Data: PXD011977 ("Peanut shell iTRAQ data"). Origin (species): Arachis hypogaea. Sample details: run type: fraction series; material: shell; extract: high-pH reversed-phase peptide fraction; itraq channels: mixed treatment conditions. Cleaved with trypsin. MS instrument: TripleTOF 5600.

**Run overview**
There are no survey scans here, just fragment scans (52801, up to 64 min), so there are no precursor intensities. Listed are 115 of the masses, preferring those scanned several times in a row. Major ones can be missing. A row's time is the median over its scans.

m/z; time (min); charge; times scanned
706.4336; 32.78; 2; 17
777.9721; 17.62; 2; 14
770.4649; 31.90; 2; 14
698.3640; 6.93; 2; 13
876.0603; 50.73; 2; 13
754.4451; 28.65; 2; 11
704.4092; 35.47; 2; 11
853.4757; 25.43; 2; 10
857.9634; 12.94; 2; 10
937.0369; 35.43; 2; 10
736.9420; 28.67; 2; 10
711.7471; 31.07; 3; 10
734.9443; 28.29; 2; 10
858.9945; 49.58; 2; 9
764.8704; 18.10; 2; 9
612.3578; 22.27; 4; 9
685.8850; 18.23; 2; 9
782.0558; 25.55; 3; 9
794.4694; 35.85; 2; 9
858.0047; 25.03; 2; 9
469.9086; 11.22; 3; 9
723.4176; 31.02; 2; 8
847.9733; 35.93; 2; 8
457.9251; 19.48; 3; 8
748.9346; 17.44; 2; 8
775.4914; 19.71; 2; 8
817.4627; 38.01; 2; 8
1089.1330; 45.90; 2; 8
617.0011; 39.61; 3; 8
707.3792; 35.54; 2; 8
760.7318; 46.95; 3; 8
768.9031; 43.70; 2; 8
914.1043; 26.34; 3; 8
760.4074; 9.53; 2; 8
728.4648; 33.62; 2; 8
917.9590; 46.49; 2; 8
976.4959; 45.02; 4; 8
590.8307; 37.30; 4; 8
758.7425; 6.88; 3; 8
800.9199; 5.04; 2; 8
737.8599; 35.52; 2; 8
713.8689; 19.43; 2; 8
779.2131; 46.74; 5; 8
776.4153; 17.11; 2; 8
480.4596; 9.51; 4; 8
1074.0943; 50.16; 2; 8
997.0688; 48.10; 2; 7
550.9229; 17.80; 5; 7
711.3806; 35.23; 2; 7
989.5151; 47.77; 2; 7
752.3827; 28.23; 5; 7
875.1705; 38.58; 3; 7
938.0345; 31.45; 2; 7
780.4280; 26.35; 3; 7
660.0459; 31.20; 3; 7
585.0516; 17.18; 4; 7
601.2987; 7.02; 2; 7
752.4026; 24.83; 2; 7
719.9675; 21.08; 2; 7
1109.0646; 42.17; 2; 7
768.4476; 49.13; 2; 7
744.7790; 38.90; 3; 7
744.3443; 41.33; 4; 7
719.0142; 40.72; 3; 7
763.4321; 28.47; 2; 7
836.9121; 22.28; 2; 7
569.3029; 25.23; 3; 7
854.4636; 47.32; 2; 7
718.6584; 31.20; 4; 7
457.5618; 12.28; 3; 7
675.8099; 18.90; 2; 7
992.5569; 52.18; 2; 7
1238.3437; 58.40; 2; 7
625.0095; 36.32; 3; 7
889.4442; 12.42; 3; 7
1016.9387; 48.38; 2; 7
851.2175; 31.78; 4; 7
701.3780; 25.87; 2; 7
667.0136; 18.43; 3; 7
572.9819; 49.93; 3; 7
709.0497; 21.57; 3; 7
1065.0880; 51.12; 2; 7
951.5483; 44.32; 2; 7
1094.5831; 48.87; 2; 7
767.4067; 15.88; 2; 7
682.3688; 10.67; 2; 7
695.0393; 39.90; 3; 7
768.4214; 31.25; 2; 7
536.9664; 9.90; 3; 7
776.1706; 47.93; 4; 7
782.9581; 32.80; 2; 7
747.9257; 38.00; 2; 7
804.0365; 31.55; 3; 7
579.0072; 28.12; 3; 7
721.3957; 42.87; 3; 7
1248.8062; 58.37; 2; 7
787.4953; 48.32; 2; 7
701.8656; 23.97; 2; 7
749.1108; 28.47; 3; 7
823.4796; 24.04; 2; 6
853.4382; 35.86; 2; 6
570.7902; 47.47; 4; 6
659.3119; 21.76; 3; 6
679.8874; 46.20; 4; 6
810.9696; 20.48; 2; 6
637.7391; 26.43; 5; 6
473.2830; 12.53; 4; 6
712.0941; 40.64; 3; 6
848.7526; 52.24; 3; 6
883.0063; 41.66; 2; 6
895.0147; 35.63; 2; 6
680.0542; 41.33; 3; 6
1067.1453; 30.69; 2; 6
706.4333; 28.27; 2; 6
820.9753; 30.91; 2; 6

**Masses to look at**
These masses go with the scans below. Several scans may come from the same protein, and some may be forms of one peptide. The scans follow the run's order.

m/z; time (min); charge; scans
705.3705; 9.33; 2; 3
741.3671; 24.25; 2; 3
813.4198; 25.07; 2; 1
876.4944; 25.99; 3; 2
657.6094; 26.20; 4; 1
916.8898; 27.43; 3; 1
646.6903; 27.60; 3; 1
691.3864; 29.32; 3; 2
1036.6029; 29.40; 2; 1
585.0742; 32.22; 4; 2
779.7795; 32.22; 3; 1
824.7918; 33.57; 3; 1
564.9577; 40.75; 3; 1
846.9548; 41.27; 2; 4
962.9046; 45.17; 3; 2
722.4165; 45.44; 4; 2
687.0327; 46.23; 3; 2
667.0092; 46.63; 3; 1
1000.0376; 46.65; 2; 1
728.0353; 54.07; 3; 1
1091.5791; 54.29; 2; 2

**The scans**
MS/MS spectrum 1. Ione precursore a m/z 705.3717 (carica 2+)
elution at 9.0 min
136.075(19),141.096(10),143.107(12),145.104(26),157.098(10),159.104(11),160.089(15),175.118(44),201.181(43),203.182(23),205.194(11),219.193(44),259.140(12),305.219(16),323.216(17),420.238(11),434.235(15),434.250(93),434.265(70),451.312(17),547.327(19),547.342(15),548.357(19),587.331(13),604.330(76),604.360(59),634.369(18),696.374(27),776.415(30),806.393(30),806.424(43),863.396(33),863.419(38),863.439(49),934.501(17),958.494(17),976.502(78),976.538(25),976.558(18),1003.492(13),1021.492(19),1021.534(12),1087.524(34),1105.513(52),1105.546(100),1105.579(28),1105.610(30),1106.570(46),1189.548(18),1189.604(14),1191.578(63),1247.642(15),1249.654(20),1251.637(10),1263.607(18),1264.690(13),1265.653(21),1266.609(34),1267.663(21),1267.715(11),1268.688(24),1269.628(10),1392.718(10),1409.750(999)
Leading candidate: [iTRAQ8plex]-ELSGDQSLTR 0.99
From: RNA helicase (Ahy_A02g005841, A0A445E8L3)
Peak identities: 1409.750: prec, 434.250: b1, 976.502: y9, 604.330: y5, 175.118: y1, 806.424: b5, 863.419: y8, 696.374: prec-H2O(2+), 1021.492: b7, 634.369: b3, 958.494: y9-H2O, 547.342: b2, 1003.492: b7-H2O, 259.140: y2-NH3

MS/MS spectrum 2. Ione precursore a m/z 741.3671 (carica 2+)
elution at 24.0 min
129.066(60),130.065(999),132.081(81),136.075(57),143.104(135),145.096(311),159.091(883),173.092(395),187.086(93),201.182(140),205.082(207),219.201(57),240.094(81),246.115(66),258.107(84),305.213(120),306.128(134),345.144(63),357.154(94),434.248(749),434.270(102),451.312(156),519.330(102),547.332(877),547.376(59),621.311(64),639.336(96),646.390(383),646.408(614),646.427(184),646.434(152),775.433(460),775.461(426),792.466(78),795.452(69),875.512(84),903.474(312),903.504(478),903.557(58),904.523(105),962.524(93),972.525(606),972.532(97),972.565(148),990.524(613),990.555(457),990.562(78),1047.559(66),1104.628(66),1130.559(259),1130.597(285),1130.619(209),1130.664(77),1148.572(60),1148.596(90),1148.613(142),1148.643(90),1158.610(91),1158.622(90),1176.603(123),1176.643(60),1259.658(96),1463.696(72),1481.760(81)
Leading candidate: [iTRAQ8plex]-EIVEQSWTAD 0.99
From: UBC core domain-containing protein (Ahy_B01g056953, A0A445AZW7)
Peak identities: 159.091: imm W, 547.332: b2, 434.248: b1, 646.408: b3, 903.504: b5, 990.555: b6, 775.461: b4, 205.082: y2, 1148.613: a7, 306.128: y3, 1176.603: b7, 305.213: whole tag, 972.532: b6-H2O, 1259.658: b8-H2O, 1158.610: b7-H2O, 875.512: a5

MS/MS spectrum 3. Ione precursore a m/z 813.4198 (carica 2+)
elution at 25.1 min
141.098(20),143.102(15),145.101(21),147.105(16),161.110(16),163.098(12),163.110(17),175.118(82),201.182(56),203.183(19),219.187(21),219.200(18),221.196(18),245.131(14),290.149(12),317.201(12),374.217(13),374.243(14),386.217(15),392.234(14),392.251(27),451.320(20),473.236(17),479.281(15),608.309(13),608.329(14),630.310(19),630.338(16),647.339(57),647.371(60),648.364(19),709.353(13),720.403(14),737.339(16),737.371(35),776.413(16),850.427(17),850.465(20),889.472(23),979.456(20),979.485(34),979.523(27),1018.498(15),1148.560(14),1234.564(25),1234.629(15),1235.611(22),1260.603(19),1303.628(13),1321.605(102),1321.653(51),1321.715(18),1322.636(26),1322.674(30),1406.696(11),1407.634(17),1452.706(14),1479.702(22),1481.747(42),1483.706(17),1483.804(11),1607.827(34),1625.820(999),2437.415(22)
Leading candidate: [iTRAQ8plex]-SSEELEPFLDR 0.90
From: RNA helicase (Ahy_A02g005841, A0A445E8L3)
Peak identities: 175.118: y1, 647.339: y5, 737.371: b4, 979.485: b6, 392.251: b1, 889.472: y7, 850.465: b5, 776.413: y6, 630.338: y5-NH3, 1234.629: y10, 479.281: b2, 608.329: b3, 290.149: y2

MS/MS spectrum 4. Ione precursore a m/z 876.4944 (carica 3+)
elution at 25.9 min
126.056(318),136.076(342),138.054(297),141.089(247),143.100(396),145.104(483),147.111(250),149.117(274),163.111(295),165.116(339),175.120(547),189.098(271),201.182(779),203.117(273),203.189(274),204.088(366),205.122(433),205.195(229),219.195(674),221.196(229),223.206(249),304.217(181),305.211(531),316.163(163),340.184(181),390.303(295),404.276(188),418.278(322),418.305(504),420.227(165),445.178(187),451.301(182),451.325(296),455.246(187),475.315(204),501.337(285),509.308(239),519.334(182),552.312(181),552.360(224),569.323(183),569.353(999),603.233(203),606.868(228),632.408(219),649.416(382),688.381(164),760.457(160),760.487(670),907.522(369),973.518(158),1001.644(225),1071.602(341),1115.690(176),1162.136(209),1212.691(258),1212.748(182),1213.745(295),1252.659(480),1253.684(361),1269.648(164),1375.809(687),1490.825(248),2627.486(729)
Leading candidate: [iTRAQ8plex]-LTLQFTEDYPNK[iTRAQ8plex]PPTVR 0.99
From: UBC core domain-containing protein (Ahy_B01g056953, A0A445AZW7)
Peak identities: 2627.486: prec, 1375.809: y9, 760.487: b4, 175.120: y1, 305.211: whole tag, 418.305: b1, 1252.659: b8, 136.076: imm Y, 390.303: a1, 501.337: b2-H2O, 1490.825: y10, 606.868: y8(2+), 1001.644: y6, 519.334: b2, 1212.748: y8, 552.312: y5-NH3, 1115.690: y7

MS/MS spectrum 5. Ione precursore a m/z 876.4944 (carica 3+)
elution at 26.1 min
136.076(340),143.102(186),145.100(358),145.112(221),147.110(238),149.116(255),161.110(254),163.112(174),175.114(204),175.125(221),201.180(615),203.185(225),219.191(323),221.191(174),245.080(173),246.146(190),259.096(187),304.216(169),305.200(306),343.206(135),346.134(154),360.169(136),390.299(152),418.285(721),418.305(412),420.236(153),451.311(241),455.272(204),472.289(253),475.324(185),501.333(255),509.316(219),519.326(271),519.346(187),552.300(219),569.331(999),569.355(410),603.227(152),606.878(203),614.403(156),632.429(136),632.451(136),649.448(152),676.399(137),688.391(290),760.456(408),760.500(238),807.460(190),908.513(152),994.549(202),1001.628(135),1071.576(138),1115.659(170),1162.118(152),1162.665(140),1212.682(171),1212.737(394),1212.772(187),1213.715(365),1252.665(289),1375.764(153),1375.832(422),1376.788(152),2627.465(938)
Same precursor as scan 4 and at about the same time. Recurring here: that scan's b1, b2, b4, b8, y6, y8 and y8(2+).
Leading candidate: [iTRAQ8plex]-LTLQFTEDYPNK[iTRAQ8plex]PPTVR 0.99
From: UBC core domain-containing protein (Ahy_B01g056953, A0A445AZW7)
Peak identities: 569.331: y5, 2627.465: prec, 418.305: b1, 1212.737: y8, 136.076: imm Y, 688.391: y9(2+), 1252.665: b8, 501.333: y6(2+), 472.289: y4, 760.500: b4, 606.878: y8(2+), 519.346: b2, 390.299: a1, 632.429: b3, 1001.628: y6

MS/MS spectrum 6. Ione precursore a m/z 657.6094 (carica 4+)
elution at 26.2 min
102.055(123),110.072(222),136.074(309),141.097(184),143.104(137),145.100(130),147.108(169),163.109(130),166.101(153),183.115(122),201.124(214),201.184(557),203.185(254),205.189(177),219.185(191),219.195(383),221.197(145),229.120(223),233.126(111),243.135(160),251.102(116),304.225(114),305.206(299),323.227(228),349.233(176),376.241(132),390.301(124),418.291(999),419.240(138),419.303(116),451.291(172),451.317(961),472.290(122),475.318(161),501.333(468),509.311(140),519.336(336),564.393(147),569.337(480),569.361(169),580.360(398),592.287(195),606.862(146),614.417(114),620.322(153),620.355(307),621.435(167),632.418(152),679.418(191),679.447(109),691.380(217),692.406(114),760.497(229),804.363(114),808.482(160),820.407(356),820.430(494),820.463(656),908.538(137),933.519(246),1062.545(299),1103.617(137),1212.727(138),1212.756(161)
The same neutral mass as scan 4, at another charge and at about the same time. The peaks in common include that scan's b2, b4, y8 and y8(2+).
Leading candidate: [iTRAQ8plex]-LTLQFTEDYPNK[iTRAQ8plex]PPTVR 0.99
From: UBC core domain-containing protein (Ahy_B01g056953, A0A445AZW7)
Peak identities: 418.291: b1, 569.337: y5, 501.333: y6(2+), 519.336: b2, 136.074: imm Y, 760.497: b4, 632.418: b3, 606.862: y8(2+), 1212.727: y8, 390.301: a1, 102.055: imm E, 472.290: y4, 614.417: b3-H2O

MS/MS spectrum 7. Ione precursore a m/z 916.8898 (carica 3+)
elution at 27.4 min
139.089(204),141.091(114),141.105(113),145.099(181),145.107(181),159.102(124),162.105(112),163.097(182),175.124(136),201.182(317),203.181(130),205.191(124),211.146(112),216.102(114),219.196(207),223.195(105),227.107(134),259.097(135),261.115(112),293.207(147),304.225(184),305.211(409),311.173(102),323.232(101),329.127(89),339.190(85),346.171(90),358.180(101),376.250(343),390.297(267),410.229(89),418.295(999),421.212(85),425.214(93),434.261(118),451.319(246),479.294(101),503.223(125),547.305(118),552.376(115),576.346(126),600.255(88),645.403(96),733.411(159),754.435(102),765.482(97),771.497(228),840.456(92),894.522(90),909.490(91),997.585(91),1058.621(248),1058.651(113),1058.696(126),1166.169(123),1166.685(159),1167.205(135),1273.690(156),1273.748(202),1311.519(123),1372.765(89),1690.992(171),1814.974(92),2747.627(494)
Leading candidate: [iTRAQ8plex]-IPLQK[iTRAQ8plex]PEFEPPVNVTK[iTRAQ8plex] 0.65 / something else 0.35
From: tRNA-binding domain-containing protein (Ahy_B10g104098, A0A444X4Q0), if the peptide is right
Peak identities: 418.295: b1, 305.211: whole tag, 390.297: a1, 451.319: y1, 771.497: internal PLQK[iTRAQ8plex], 1690.992: b9, 1166.169: y15(2+), 552.376: y2, 1058.651: y7, 311.173: internal PVN, 765.482: y4, 894.522: b10(2+)

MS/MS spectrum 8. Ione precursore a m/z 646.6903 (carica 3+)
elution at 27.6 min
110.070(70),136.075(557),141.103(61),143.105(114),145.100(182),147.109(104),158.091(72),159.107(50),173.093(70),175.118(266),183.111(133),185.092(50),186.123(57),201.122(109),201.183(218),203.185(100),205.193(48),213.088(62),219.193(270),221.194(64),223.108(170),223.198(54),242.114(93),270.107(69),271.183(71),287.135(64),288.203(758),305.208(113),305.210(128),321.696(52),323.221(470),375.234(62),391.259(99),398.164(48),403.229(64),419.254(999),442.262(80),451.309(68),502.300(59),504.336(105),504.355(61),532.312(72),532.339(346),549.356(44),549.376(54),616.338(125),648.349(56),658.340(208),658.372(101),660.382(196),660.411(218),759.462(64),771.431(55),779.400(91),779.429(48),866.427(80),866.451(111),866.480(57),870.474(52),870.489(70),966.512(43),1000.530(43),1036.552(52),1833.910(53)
Leading candidate: [iTRAQ8plex]-HLSLDPSIIPADSLR 0.99
From: tRNA-binding domain-containing protein (Ahy_B10g104098, A0A444X4Q0)
Peak identities: 288.203: y2, 175.118: y1, 658.340: y6, 305.210: whole tag, 442.262: b1, 158.091: y1-NH3, 870.489: b5, 110.070: imm H, 375.234: y3, 771.431: y7, 321.696: b3(2+), 1036.552: b7-H2O

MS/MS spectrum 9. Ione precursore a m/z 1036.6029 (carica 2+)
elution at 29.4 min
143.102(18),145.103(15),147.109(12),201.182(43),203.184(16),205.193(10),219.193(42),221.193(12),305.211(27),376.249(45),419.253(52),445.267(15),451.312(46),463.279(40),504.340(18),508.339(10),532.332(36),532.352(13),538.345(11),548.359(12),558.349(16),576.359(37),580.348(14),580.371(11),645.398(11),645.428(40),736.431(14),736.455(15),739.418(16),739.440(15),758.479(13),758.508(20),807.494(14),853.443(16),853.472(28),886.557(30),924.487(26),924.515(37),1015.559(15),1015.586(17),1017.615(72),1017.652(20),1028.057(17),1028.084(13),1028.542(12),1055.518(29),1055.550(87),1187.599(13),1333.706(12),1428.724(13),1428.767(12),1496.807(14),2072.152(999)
Leading candidate: [iTRAQ8plex]-ASIYNAMPLAGVEK[iTRAQ8plex] 0.99
From: Phosphoserine aminotransferase (Ahy_Scaffold1g107191, A0A444WUY4)
Peak identities: 1055.550: b7, 1017.615: y7, 451.312: y1, 376.249: b1, 463.279: b2, 576.359: b3, 924.515: b6, 853.472: b5, 305.211: whole tag, 558.349: b3-H2O, 736.455: y4, 445.267: b2-H2O, 739.440: b4, 1496.807: y11, 807.494: y5, 1028.084: prec-NH3(2+), 580.371: y2

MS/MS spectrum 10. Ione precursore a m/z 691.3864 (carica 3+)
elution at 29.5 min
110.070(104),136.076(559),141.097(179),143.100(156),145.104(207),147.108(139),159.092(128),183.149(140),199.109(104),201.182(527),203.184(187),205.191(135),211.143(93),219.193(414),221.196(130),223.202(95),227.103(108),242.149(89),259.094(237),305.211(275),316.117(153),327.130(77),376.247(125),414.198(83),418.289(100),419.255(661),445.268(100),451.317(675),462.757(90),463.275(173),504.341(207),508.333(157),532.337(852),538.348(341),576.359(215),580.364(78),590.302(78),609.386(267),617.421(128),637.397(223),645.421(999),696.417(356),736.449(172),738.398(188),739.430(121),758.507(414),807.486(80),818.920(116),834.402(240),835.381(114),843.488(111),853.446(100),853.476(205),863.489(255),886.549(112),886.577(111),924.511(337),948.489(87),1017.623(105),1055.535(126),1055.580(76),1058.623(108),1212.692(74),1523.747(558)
The same neutral mass as scan 9, in a different charge state and at about the same time. Shared peaks include scan 9's b5, b6, b7, y1, y2, y4, y5 and y7.
Leading candidate: [iTRAQ8plex]-ASIYNAMPLAGVEK[iTRAQ8plex] 0.99
From: Phosphoserine aminotransferase (Ahy_Scaffold1g107191, A0A444WUY4)
Peak identities: 451.317: y1, 136.076: imm Y, 924.511: b6, 305.211: whole tag, 576.359: b3, 853.476: b5, 463.275: b2, 736.449: y4, 1055.535: b7, 376.247: b1, 739.430: b4, 1017.623: y7, 445.268: b2-H2O, 242.149: internal LAG, 807.486: y5, 580.364: y2
Another precursor seems to contribute: [iTRAQ8plex]-NLILQGDATFSASK[iTRAQ8plex]/3 at m/z 691.72, with 532.337: b2, 538.348: y2, 609.386: y3, 645.421: b3, 696.417: y4, 758.507: b4, 843.488: y5

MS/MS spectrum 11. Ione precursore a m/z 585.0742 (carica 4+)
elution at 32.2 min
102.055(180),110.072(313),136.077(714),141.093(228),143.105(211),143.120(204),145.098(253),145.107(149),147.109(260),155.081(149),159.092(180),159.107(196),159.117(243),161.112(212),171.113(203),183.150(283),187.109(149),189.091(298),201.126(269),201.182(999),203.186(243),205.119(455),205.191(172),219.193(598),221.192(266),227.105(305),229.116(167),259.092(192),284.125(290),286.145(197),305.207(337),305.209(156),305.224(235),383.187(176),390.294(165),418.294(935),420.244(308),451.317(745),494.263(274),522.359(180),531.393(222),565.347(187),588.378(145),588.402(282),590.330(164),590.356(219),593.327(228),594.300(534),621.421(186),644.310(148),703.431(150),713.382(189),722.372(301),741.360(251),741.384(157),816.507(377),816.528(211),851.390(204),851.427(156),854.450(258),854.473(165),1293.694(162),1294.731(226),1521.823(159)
Leading candidate: [iTRAQ8plex]-IIGIDLNPNRFEEAK[iTRAQ8plex] 0.90
From: Alcohol dehydrogenase 1 (Ahy_B02g060631, A0A445AIW1)
Peak identities: 418.294: b1, 451.317: y1, 816.507: b5, 588.402: b3, 102.055: imm E, 522.359: y2, 590.330: y7-H2O(2+), 1521.823: y10

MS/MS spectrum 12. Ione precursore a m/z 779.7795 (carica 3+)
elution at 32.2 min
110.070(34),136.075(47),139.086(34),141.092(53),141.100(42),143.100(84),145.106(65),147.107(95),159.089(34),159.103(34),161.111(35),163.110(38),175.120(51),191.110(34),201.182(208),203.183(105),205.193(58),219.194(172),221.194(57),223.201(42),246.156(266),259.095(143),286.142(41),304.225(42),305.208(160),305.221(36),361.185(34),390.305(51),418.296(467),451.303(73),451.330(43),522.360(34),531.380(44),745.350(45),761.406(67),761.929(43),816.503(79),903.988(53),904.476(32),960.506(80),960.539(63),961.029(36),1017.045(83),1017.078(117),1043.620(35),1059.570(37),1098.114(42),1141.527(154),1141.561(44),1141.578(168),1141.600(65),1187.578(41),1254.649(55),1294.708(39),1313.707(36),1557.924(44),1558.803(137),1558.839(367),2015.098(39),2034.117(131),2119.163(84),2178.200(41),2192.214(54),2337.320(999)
Same neutral mass as scan 11, in a different charge state and at about the same time. Shared peaks include scan 11's b1, b5 and y2.
Leading candidate: [iTRAQ8plex]-IIGIDLNPNRFEEAK[iTRAQ8plex] 0.90
From: Alcohol dehydrogenase 1 (Ahy_B02g060631, A0A445AIW1)
Peak identities: 418.296: b1, 816.503: b5, 761.406: y10(2+), 960.539: y14(2+), 903.988: y13(2+), 390.305: a1, 1557.924: b11, 531.380: b2, 1294.708: y8, 1043.620: b7, 522.360: y2

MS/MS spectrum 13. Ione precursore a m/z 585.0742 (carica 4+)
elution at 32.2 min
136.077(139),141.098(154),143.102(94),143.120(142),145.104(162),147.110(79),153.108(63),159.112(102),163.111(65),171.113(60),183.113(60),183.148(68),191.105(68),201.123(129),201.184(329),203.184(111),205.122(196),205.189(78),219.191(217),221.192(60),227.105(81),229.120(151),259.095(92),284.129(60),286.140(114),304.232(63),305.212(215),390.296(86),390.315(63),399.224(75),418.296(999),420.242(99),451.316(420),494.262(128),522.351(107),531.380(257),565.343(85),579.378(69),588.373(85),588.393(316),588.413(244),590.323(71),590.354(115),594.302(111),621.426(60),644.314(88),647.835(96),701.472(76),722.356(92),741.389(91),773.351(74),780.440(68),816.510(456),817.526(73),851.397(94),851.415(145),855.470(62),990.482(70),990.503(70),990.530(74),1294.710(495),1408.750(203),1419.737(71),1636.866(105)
The same precursor as scan 11 and at about the same time. The peaks in common include that scan's b1, b3, b5, y1 and y2.
Leading candidate: [iTRAQ8plex]-IIGIDLNPNRFEEAK[iTRAQ8plex] 0.99
From: Alcohol dehydrogenase 1 (Ahy_B02g060631, A0A445AIW1)
Peak identities: 418.296: b1, 1294.710: y8, 816.510: b5, 451.316: y1, 588.393: b3, 531.380: b2, 305.212: whole tag, 1408.750: y9, 286.140: internal GID, 522.351: y2, 1636.866: y11, 644.314: internal PNRFE, 390.296: a1, 399.224: internal IGID, 773.351: internal PNRFEE, 590.323: y7-H2O(2+), 780.440: y4

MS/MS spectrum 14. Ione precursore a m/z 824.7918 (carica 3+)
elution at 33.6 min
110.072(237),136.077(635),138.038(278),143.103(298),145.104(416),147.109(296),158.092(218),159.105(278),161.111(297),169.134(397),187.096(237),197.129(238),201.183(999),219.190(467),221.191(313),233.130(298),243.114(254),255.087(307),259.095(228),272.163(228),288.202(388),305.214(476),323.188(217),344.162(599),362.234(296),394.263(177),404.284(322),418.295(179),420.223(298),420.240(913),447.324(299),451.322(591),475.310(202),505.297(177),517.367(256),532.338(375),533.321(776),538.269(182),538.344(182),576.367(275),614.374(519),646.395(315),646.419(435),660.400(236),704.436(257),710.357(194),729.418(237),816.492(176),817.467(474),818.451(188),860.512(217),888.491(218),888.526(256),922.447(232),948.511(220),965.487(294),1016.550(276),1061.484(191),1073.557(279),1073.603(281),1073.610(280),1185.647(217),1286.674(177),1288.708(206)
Leading candidate: [iTRAQ8plex]-DLIGNAQGLTPVM[Oxidation]LDYK[iTRAQ8plex] 0.99
From: Phosphoserine aminotransferase (Ahy_Scaffold1g107191, A0A444WUY4)
Peak identities: 420.240: b1, 533.321: b2, 136.077: imm Y, 344.162: internal PVM[Oxidation], 451.322: y1, 614.374: y2, 305.214: whole tag, 817.467: b5, 646.419: b3, 1073.603: b8, 1016.550: b7, 888.526: b6, 729.418: y3, 272.163: internal GLT, 860.512: a6, 1185.647: y7, 1286.674: y8

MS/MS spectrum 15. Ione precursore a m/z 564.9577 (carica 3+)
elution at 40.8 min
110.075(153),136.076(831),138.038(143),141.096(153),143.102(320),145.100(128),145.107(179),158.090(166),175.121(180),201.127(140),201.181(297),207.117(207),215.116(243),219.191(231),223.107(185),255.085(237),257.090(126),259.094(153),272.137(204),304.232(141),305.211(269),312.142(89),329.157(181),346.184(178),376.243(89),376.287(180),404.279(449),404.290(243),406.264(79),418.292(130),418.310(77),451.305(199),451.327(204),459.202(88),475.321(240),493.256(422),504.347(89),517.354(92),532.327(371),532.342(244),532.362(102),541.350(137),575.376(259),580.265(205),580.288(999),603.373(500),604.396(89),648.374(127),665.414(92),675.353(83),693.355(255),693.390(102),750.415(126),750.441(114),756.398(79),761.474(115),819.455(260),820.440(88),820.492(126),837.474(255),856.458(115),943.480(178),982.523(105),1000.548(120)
Leading candidate: [iTRAQ8plex]-VAGAFSYISFGGGR 0.99
From: sterol 14alpha-demethylase (Ahy_B02g057942, A0A445ADB7)
Peak identities: 580.288: y6, 136.076: imm Y, 603.373: b4, 404.279: b1, 493.256: y5, 305.211: whole tag, 819.455: b6-H2O, 693.355: y7, 837.474: b6, 532.342: b3, 215.116: y2-NH3, 475.321: b2, 272.137: y3-NH3, 329.157: y4-NH3, 376.287: a1, 175.121: y1, 943.480: y9, 346.184: y4, 158.090: y1-NH3, 1000.548: b7, 750.441: b5, 982.523: b7-H2O, 504.347: a3, 675.353: y7-H2O

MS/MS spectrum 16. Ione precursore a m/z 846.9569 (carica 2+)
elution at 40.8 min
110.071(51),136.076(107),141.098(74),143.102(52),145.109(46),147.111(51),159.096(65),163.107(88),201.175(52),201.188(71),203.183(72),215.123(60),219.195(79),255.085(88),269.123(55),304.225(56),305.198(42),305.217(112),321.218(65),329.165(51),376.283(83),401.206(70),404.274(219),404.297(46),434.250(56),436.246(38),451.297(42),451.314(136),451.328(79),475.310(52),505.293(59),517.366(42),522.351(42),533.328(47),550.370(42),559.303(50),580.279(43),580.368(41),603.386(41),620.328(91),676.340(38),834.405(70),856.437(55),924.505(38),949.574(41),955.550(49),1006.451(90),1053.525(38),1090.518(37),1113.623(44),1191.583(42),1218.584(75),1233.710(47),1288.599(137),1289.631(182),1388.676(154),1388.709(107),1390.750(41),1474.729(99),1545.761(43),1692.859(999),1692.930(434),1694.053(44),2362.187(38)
Same neutral mass as scan 15, in a different charge state and at about the same time. Recurring here: that scan's b1, b2, b4 and y6.
Leading candidate: [iTRAQ8plex]-VAGAFSYISFGGGR 0.90
From: sterol 14alpha-demethylase (Ahy_B02g057942, A0A445ADB7)
Peak identities: 404.274: b1, 1289.631: y13, 136.076: imm Y, 376.283: a1, 1218.584: y12, 856.437: y8, 475.310: b2, 1113.623: b8, 580.279: y6, 603.386: b4, 676.340: y7-NH3, 1090.518: y10

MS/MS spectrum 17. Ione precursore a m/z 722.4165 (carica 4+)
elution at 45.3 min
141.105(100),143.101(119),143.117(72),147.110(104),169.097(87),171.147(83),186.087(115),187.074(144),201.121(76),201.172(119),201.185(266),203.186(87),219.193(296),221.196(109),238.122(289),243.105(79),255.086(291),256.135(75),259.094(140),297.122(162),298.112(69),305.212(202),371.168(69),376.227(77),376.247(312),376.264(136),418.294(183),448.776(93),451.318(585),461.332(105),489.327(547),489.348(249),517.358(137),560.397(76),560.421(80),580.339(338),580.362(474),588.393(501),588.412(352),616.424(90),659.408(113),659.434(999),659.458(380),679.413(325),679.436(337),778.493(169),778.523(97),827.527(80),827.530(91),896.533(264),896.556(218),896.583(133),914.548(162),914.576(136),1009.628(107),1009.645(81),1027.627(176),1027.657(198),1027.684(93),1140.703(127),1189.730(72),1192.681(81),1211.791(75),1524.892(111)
Leading candidate: [iTRAQ8plex]-ALVAPASLIAQNAGIEGEVVVEK[iTRAQ8plex] 0.99
From: RuBisCO large subunit-binding protein subunit alpha (Ahy_A03g016918, A0A445E4X3)
Peak identities: 659.434: b4, 451.318: y1, 489.327: b2, 588.393: b3, 580.362: y2, 679.436: y3, 376.247: b1, 896.556: b7-H2O, 305.212: whole tag, 1027.657: b8, 778.493: y4, 914.548: b7, 1140.703: b9, 186.087: internal NA, 1524.892: b13, 1009.628: b8-H2O, 461.332: a2, 827.530: b6, 169.097: internal AP, 1192.681: y8, 560.397: a3, 201.121: internal SL, 371.168: internal QNAG

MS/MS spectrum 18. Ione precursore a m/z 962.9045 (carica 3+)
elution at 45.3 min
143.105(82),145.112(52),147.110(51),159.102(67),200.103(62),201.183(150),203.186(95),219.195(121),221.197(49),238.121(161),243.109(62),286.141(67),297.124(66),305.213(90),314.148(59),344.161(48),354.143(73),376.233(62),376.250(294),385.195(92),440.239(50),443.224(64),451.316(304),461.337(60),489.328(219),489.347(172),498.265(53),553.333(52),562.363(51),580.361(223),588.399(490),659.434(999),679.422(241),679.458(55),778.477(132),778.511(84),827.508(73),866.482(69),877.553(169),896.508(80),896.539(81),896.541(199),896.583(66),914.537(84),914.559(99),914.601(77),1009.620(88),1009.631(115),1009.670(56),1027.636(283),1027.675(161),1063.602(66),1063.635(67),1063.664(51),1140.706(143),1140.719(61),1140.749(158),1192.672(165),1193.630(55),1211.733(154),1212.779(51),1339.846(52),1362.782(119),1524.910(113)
Same neutral mass as scan 17, at another charge and at about the same time. The peaks in common include that scan's b8, b9, b13, y1, y2, y3, y4 and y8.
Leading candidate: [iTRAQ8plex]-ALVAPASLIAQNAGIEGEVVVEK[iTRAQ8plex] 0.99
From: RuBisCO large subunit-binding protein subunit alpha (Ahy_A03g016918, A0A445E4X3)
Peak identities: 659.434: b4, 588.399: b3, 451.316: y1, 376.250: b1, 1027.636: b8, 679.422: y3, 580.361: y2, 489.328: b2, 896.541: b7-H2O, 877.553: y5, 1192.672: y8, 1362.782: y10, 1009.631: b8-H2O, 1524.910: b13, 914.559: b7, 305.213: whole tag, 778.511: y4, 286.141: internal GEV, 1063.635: y7, 243.109: internal QN, 200.103: internal AQ, 1140.719: b9, 461.337: a2, 553.333: internal PASLIA, 1339.846: b11

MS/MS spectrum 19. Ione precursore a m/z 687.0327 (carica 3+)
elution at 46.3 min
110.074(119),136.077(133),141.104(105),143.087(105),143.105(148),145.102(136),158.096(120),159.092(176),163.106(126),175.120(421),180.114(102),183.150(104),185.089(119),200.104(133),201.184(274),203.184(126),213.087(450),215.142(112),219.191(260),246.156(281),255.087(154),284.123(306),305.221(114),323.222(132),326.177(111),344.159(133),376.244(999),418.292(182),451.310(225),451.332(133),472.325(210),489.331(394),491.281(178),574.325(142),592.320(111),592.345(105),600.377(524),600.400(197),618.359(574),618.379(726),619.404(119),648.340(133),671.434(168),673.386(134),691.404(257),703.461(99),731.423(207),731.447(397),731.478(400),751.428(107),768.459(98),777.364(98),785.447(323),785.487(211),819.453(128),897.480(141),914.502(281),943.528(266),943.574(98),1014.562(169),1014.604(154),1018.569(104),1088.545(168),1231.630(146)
Leading candidate: [iTRAQ8plex]-AIELPDAMENAGAALIR 0.99
From: RuBisCO large subunit-binding protein subunit alpha (Ahy_A03g016918, A0A445E4X3)
Peak identities: 376.244: b1, 618.379: b3, 600.377: y6, 175.120: y1, 731.447: b4, 489.331: b2, 785.447: y8, 284.123: internal PDA, 914.502: y9, 943.528: b6, 472.325: y4, 1014.562: b7, 1231.630: y12, 897.480: y9-NH3, 703.461: a4

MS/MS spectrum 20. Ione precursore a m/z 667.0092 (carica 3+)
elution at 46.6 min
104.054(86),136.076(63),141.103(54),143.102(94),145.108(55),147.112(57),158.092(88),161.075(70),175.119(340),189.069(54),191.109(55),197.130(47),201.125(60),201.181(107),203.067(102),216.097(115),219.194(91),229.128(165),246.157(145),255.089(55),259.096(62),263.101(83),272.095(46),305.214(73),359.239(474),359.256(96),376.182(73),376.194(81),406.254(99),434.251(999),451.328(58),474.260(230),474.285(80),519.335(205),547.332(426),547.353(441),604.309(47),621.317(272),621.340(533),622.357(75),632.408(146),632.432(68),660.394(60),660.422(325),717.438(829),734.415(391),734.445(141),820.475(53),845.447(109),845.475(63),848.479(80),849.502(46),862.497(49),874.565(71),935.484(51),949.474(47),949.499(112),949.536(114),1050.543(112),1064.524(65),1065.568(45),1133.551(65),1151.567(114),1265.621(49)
Leading candidate: [iTRAQ8plex]-ELLGMSDSQLFDIAR 0.99
From: RNA helicase (Ahy_A02g005841, A0A445E8L3)
Peak identities: 434.251: b1, 717.438: b4, 621.340: y5, 359.239: y3, 547.332: b2, 734.415: y6, 175.119: y1, 660.422: b3, 474.260: y4, 519.335: a2, 229.128: y2-NH3, 246.157: y2, 216.097: internal SQ, 1151.567: y10, 949.499: y8, 1050.543: b7, 845.447: y7-NH3, 203.067: internal SD, 406.254: a1, 158.092: y1-NH3, 104.054: imm M, 263.101: internal FD, 848.479: b5, 376.182: internal LFD, 161.075: internal GM-CO, 632.432: a3, 1133.551: y10-H2O, 1064.524: y9, 189.069: internal GM, 1265.621: b9, 604.309: y5-NH3

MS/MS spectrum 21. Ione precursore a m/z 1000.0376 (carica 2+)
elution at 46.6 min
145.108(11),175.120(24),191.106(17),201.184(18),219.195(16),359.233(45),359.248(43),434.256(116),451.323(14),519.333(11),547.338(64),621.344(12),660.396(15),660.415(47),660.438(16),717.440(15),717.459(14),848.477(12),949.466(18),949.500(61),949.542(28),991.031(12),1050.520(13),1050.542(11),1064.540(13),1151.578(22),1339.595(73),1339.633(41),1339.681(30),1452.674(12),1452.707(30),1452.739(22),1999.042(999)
Same neutral mass as scan 20, at another charge and at about the same time. The peaks in common include scan 20's b5, b7, y1, y3, y5, y8, y9 and y10.
Leading candidate: [iTRAQ8plex]-ELLGMSDSQLFDIAR 0.99
From: RNA helicase (Ahy_A02g005841, A0A445E8L3)
Peak identities: 1999.042: prec, 434.256: b1, 547.338: b2, 949.500: y8, 660.415: b3, 359.233: y3, 1339.633: y12, 1452.707: y13, 175.120: y1, 1151.578: y10, 717.440: b4, 1064.540: y9, 848.477: b5, 991.031: prec-H2O(2+), 621.344: y5, 1050.542: b7

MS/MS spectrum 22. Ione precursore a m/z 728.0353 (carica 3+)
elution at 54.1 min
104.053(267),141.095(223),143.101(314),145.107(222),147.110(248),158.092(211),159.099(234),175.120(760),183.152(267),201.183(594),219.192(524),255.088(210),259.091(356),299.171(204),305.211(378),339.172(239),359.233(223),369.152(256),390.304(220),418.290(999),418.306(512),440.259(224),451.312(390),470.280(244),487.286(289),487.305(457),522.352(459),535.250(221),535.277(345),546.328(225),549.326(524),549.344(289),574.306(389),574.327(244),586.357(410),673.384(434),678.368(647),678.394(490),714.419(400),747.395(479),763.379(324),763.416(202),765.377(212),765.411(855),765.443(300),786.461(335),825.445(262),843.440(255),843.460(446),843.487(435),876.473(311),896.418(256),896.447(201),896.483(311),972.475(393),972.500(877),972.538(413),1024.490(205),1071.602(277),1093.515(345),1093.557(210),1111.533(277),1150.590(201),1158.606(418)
Leading candidate: [iTRAQ8plex]-LMESMQSVEEQVQALR 0.99
From: Acyl-CoA-binding domain-containing protein (Ahy_B09g098559, A0A444XRI9)
Peak identities: 418.290: b1, 972.500: y8, 765.411: b4, 175.120: y1, 678.368: b3, 747.395: b4-H2O, 487.305: y4, 843.460: y7, 1158.606: y10, 586.357: y5, 714.419: y6, 305.211: whole tag, 1093.515: b7-H2O, 549.344: b2, 1111.533: b7, 104.053: imm M, 825.445: y7-H2O, 470.280: y4-NH3, 359.233: y3, 390.304: a1, 158.092: y1-NH3, 1024.490: b6, 299.171: internal VQA, 896.447: b5

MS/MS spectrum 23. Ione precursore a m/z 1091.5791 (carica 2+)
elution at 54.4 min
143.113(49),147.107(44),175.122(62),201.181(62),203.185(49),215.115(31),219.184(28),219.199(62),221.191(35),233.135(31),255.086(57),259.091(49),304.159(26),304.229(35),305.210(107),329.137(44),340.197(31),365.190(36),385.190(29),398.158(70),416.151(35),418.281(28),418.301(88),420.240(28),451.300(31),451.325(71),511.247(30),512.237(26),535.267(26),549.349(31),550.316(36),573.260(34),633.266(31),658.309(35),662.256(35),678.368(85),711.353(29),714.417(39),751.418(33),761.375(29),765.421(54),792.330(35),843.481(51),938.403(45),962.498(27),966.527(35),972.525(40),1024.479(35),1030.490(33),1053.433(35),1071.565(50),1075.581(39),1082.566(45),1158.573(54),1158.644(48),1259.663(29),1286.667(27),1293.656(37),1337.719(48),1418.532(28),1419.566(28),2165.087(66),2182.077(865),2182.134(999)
Same neutral mass as scan 22, at another charge and at about the same time. The peaks in common include that scan's b2, b3, b4, y1 and y6.
Leading candidate: [iTRAQ8plex]-LMESMQSVEEQVQALR 0.90
From: Acyl-CoA-binding domain-containing protein (Ahy_B09g098559, A0A444XRI9)
Peak identities: 2182.134: prec, 418.301: b1, 678.368: b3, 175.122: y1, 765.421: b4, 843.481: y7, 1071.565: y9, 1158.644: y10, 1082.566: prec-H2O(2+), 972.525: y8, 714.417: y6, 549.349: b2, 1286.667: y11

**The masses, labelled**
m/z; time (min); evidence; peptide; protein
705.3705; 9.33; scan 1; [iTRAQ8plex]-ELSGDQSLTR; RNA helicase (A0A445E8L3)
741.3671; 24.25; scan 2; [iTRAQ8plex]-EIVEQSWTAD; UBC core domain-containing protein (A0A445AZW7)
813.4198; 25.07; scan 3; [iTRAQ8plex]-SSEELEPFLDR; RNA helicase (A0A445E8L3)
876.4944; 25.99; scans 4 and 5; [iTRAQ8plex]-LTLQFTEDYPNK[iTRAQ8plex]PPTVR; UBC core domain-containing protein (A0A445AZW7)
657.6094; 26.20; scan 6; [iTRAQ8plex]-LTLQFTEDYPNK[iTRAQ8plex]PPTVR; UBC core domain-containing protein (A0A445AZW7)
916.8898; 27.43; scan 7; [iTRAQ8plex]-IPLQK[iTRAQ8plex]PEFEPPVNVTK[iTRAQ8plex] (uncertain); tRNA-binding domain-containing protein (A0A444X4Q0), if the peptide is right
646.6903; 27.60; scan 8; [iTRAQ8plex]-HLSLDPSIIPADSLR; tRNA-binding domain-containing protein (A0A444X4Q0)
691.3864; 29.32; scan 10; [iTRAQ8plex]-ASIYNAMPLAGVEK[iTRAQ8plex]; Phosphoserine aminotransferase (A0A444WUY4)
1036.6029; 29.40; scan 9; [iTRAQ8plex]-ASIYNAMPLAGVEK[iTRAQ8plex]; Phosphoserine aminotransferase (A0A444WUY4)
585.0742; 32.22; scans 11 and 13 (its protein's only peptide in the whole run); [iTRAQ8plex]-IIGIDLNPNRFEEAK[iTRAQ8plex]; Alcohol dehydrogenase 1 (A0A445AIW1) (rests on one peptide)
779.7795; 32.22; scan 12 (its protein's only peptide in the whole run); [iTRAQ8plex]-IIGIDLNPNRFEEAK[iTRAQ8plex]; Alcohol dehydrogenase 1 (A0A445AIW1) (rests on one peptide)
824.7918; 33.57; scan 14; [iTRAQ8plex]-DLIGNAQGLTPVM[Oxidation]LDYK[iTRAQ8plex]; Phosphoserine aminotransferase (A0A444WUY4)
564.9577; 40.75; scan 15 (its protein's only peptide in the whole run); [iTRAQ8plex]-VAGAFSYISFGGGR; sterol 14alpha-demethylase (A0A445ADB7) (rests on one peptide)
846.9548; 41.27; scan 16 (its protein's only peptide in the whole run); [iTRAQ8plex]-VAGAFSYISFGGGR; sterol 14alpha-demethylase (A0A445ADB7) (rests on one peptide)
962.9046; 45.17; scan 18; [iTRAQ8plex]-ALVAPASLIAQNAGIEGEVVVEK[iTRAQ8plex]; RuBisCO large subunit-binding protein subunit alpha (A0A445E4X3)
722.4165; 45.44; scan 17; [iTRAQ8plex]-ALVAPASLIAQNAGIEGEVVVEK[iTRAQ8plex]; RuBisCO large subunit-binding protein subunit alpha (A0A445E4X3)
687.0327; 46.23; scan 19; [iTRAQ8plex]-AIELPDAMENAGAALIR; RuBisCO large subunit-binding protein subunit alpha (A0A445E4X3)
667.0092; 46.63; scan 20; [iTRAQ8plex]-ELLGMSDSQLFDIAR; RNA helicase (A0A445E8L3)
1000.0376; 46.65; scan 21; [iTRAQ8plex]-ELLGMSDSQLFDIAR; RNA helicase (A0A445E8L3)
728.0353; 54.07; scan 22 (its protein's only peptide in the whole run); [iTRAQ8plex]-LMESMQSVEEQVQALR; Acyl-CoA-binding domain-containing protein (A0A444XRI9) (rests on one peptide)
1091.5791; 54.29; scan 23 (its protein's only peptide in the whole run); [iTRAQ8plex]-LMESMQSVEEQVQALR; Acyl-CoA-binding domain-containing protein (A0A444XRI9) (rests on one peptide)

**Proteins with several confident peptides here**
- Scans 1, 3, 20 and 21: 3 peptides of RNA helicase (Ahy_A02g005841, A0A445E8L3). These scans cover residues 602-611, 1702-1712 and 2107-2121 of its 2252 residues.
- Scans 2, 4, 5 and 6: 2 peptides of UBC core domain-containing protein (Ahy_B01g056953, A0A445AZW7). These scans cover residues 55-71 and 190-199 of its 199 residues.
- Scans 9, 10 and 14: 2 peptides of Phosphoserine aminotransferase (Ahy_Scaffold1g107191, A0A444WUY4). These scans cover residues 273-289 and 397-410 of its 423 residues.
- Scans 17, 18 and 19: 2 peptides of RuBisCO large subunit-binding protein subunit alpha (Ahy_A03g016918, A0A445E4X3). These scans cover residues 175-191 and 564-586 of its 658 residues.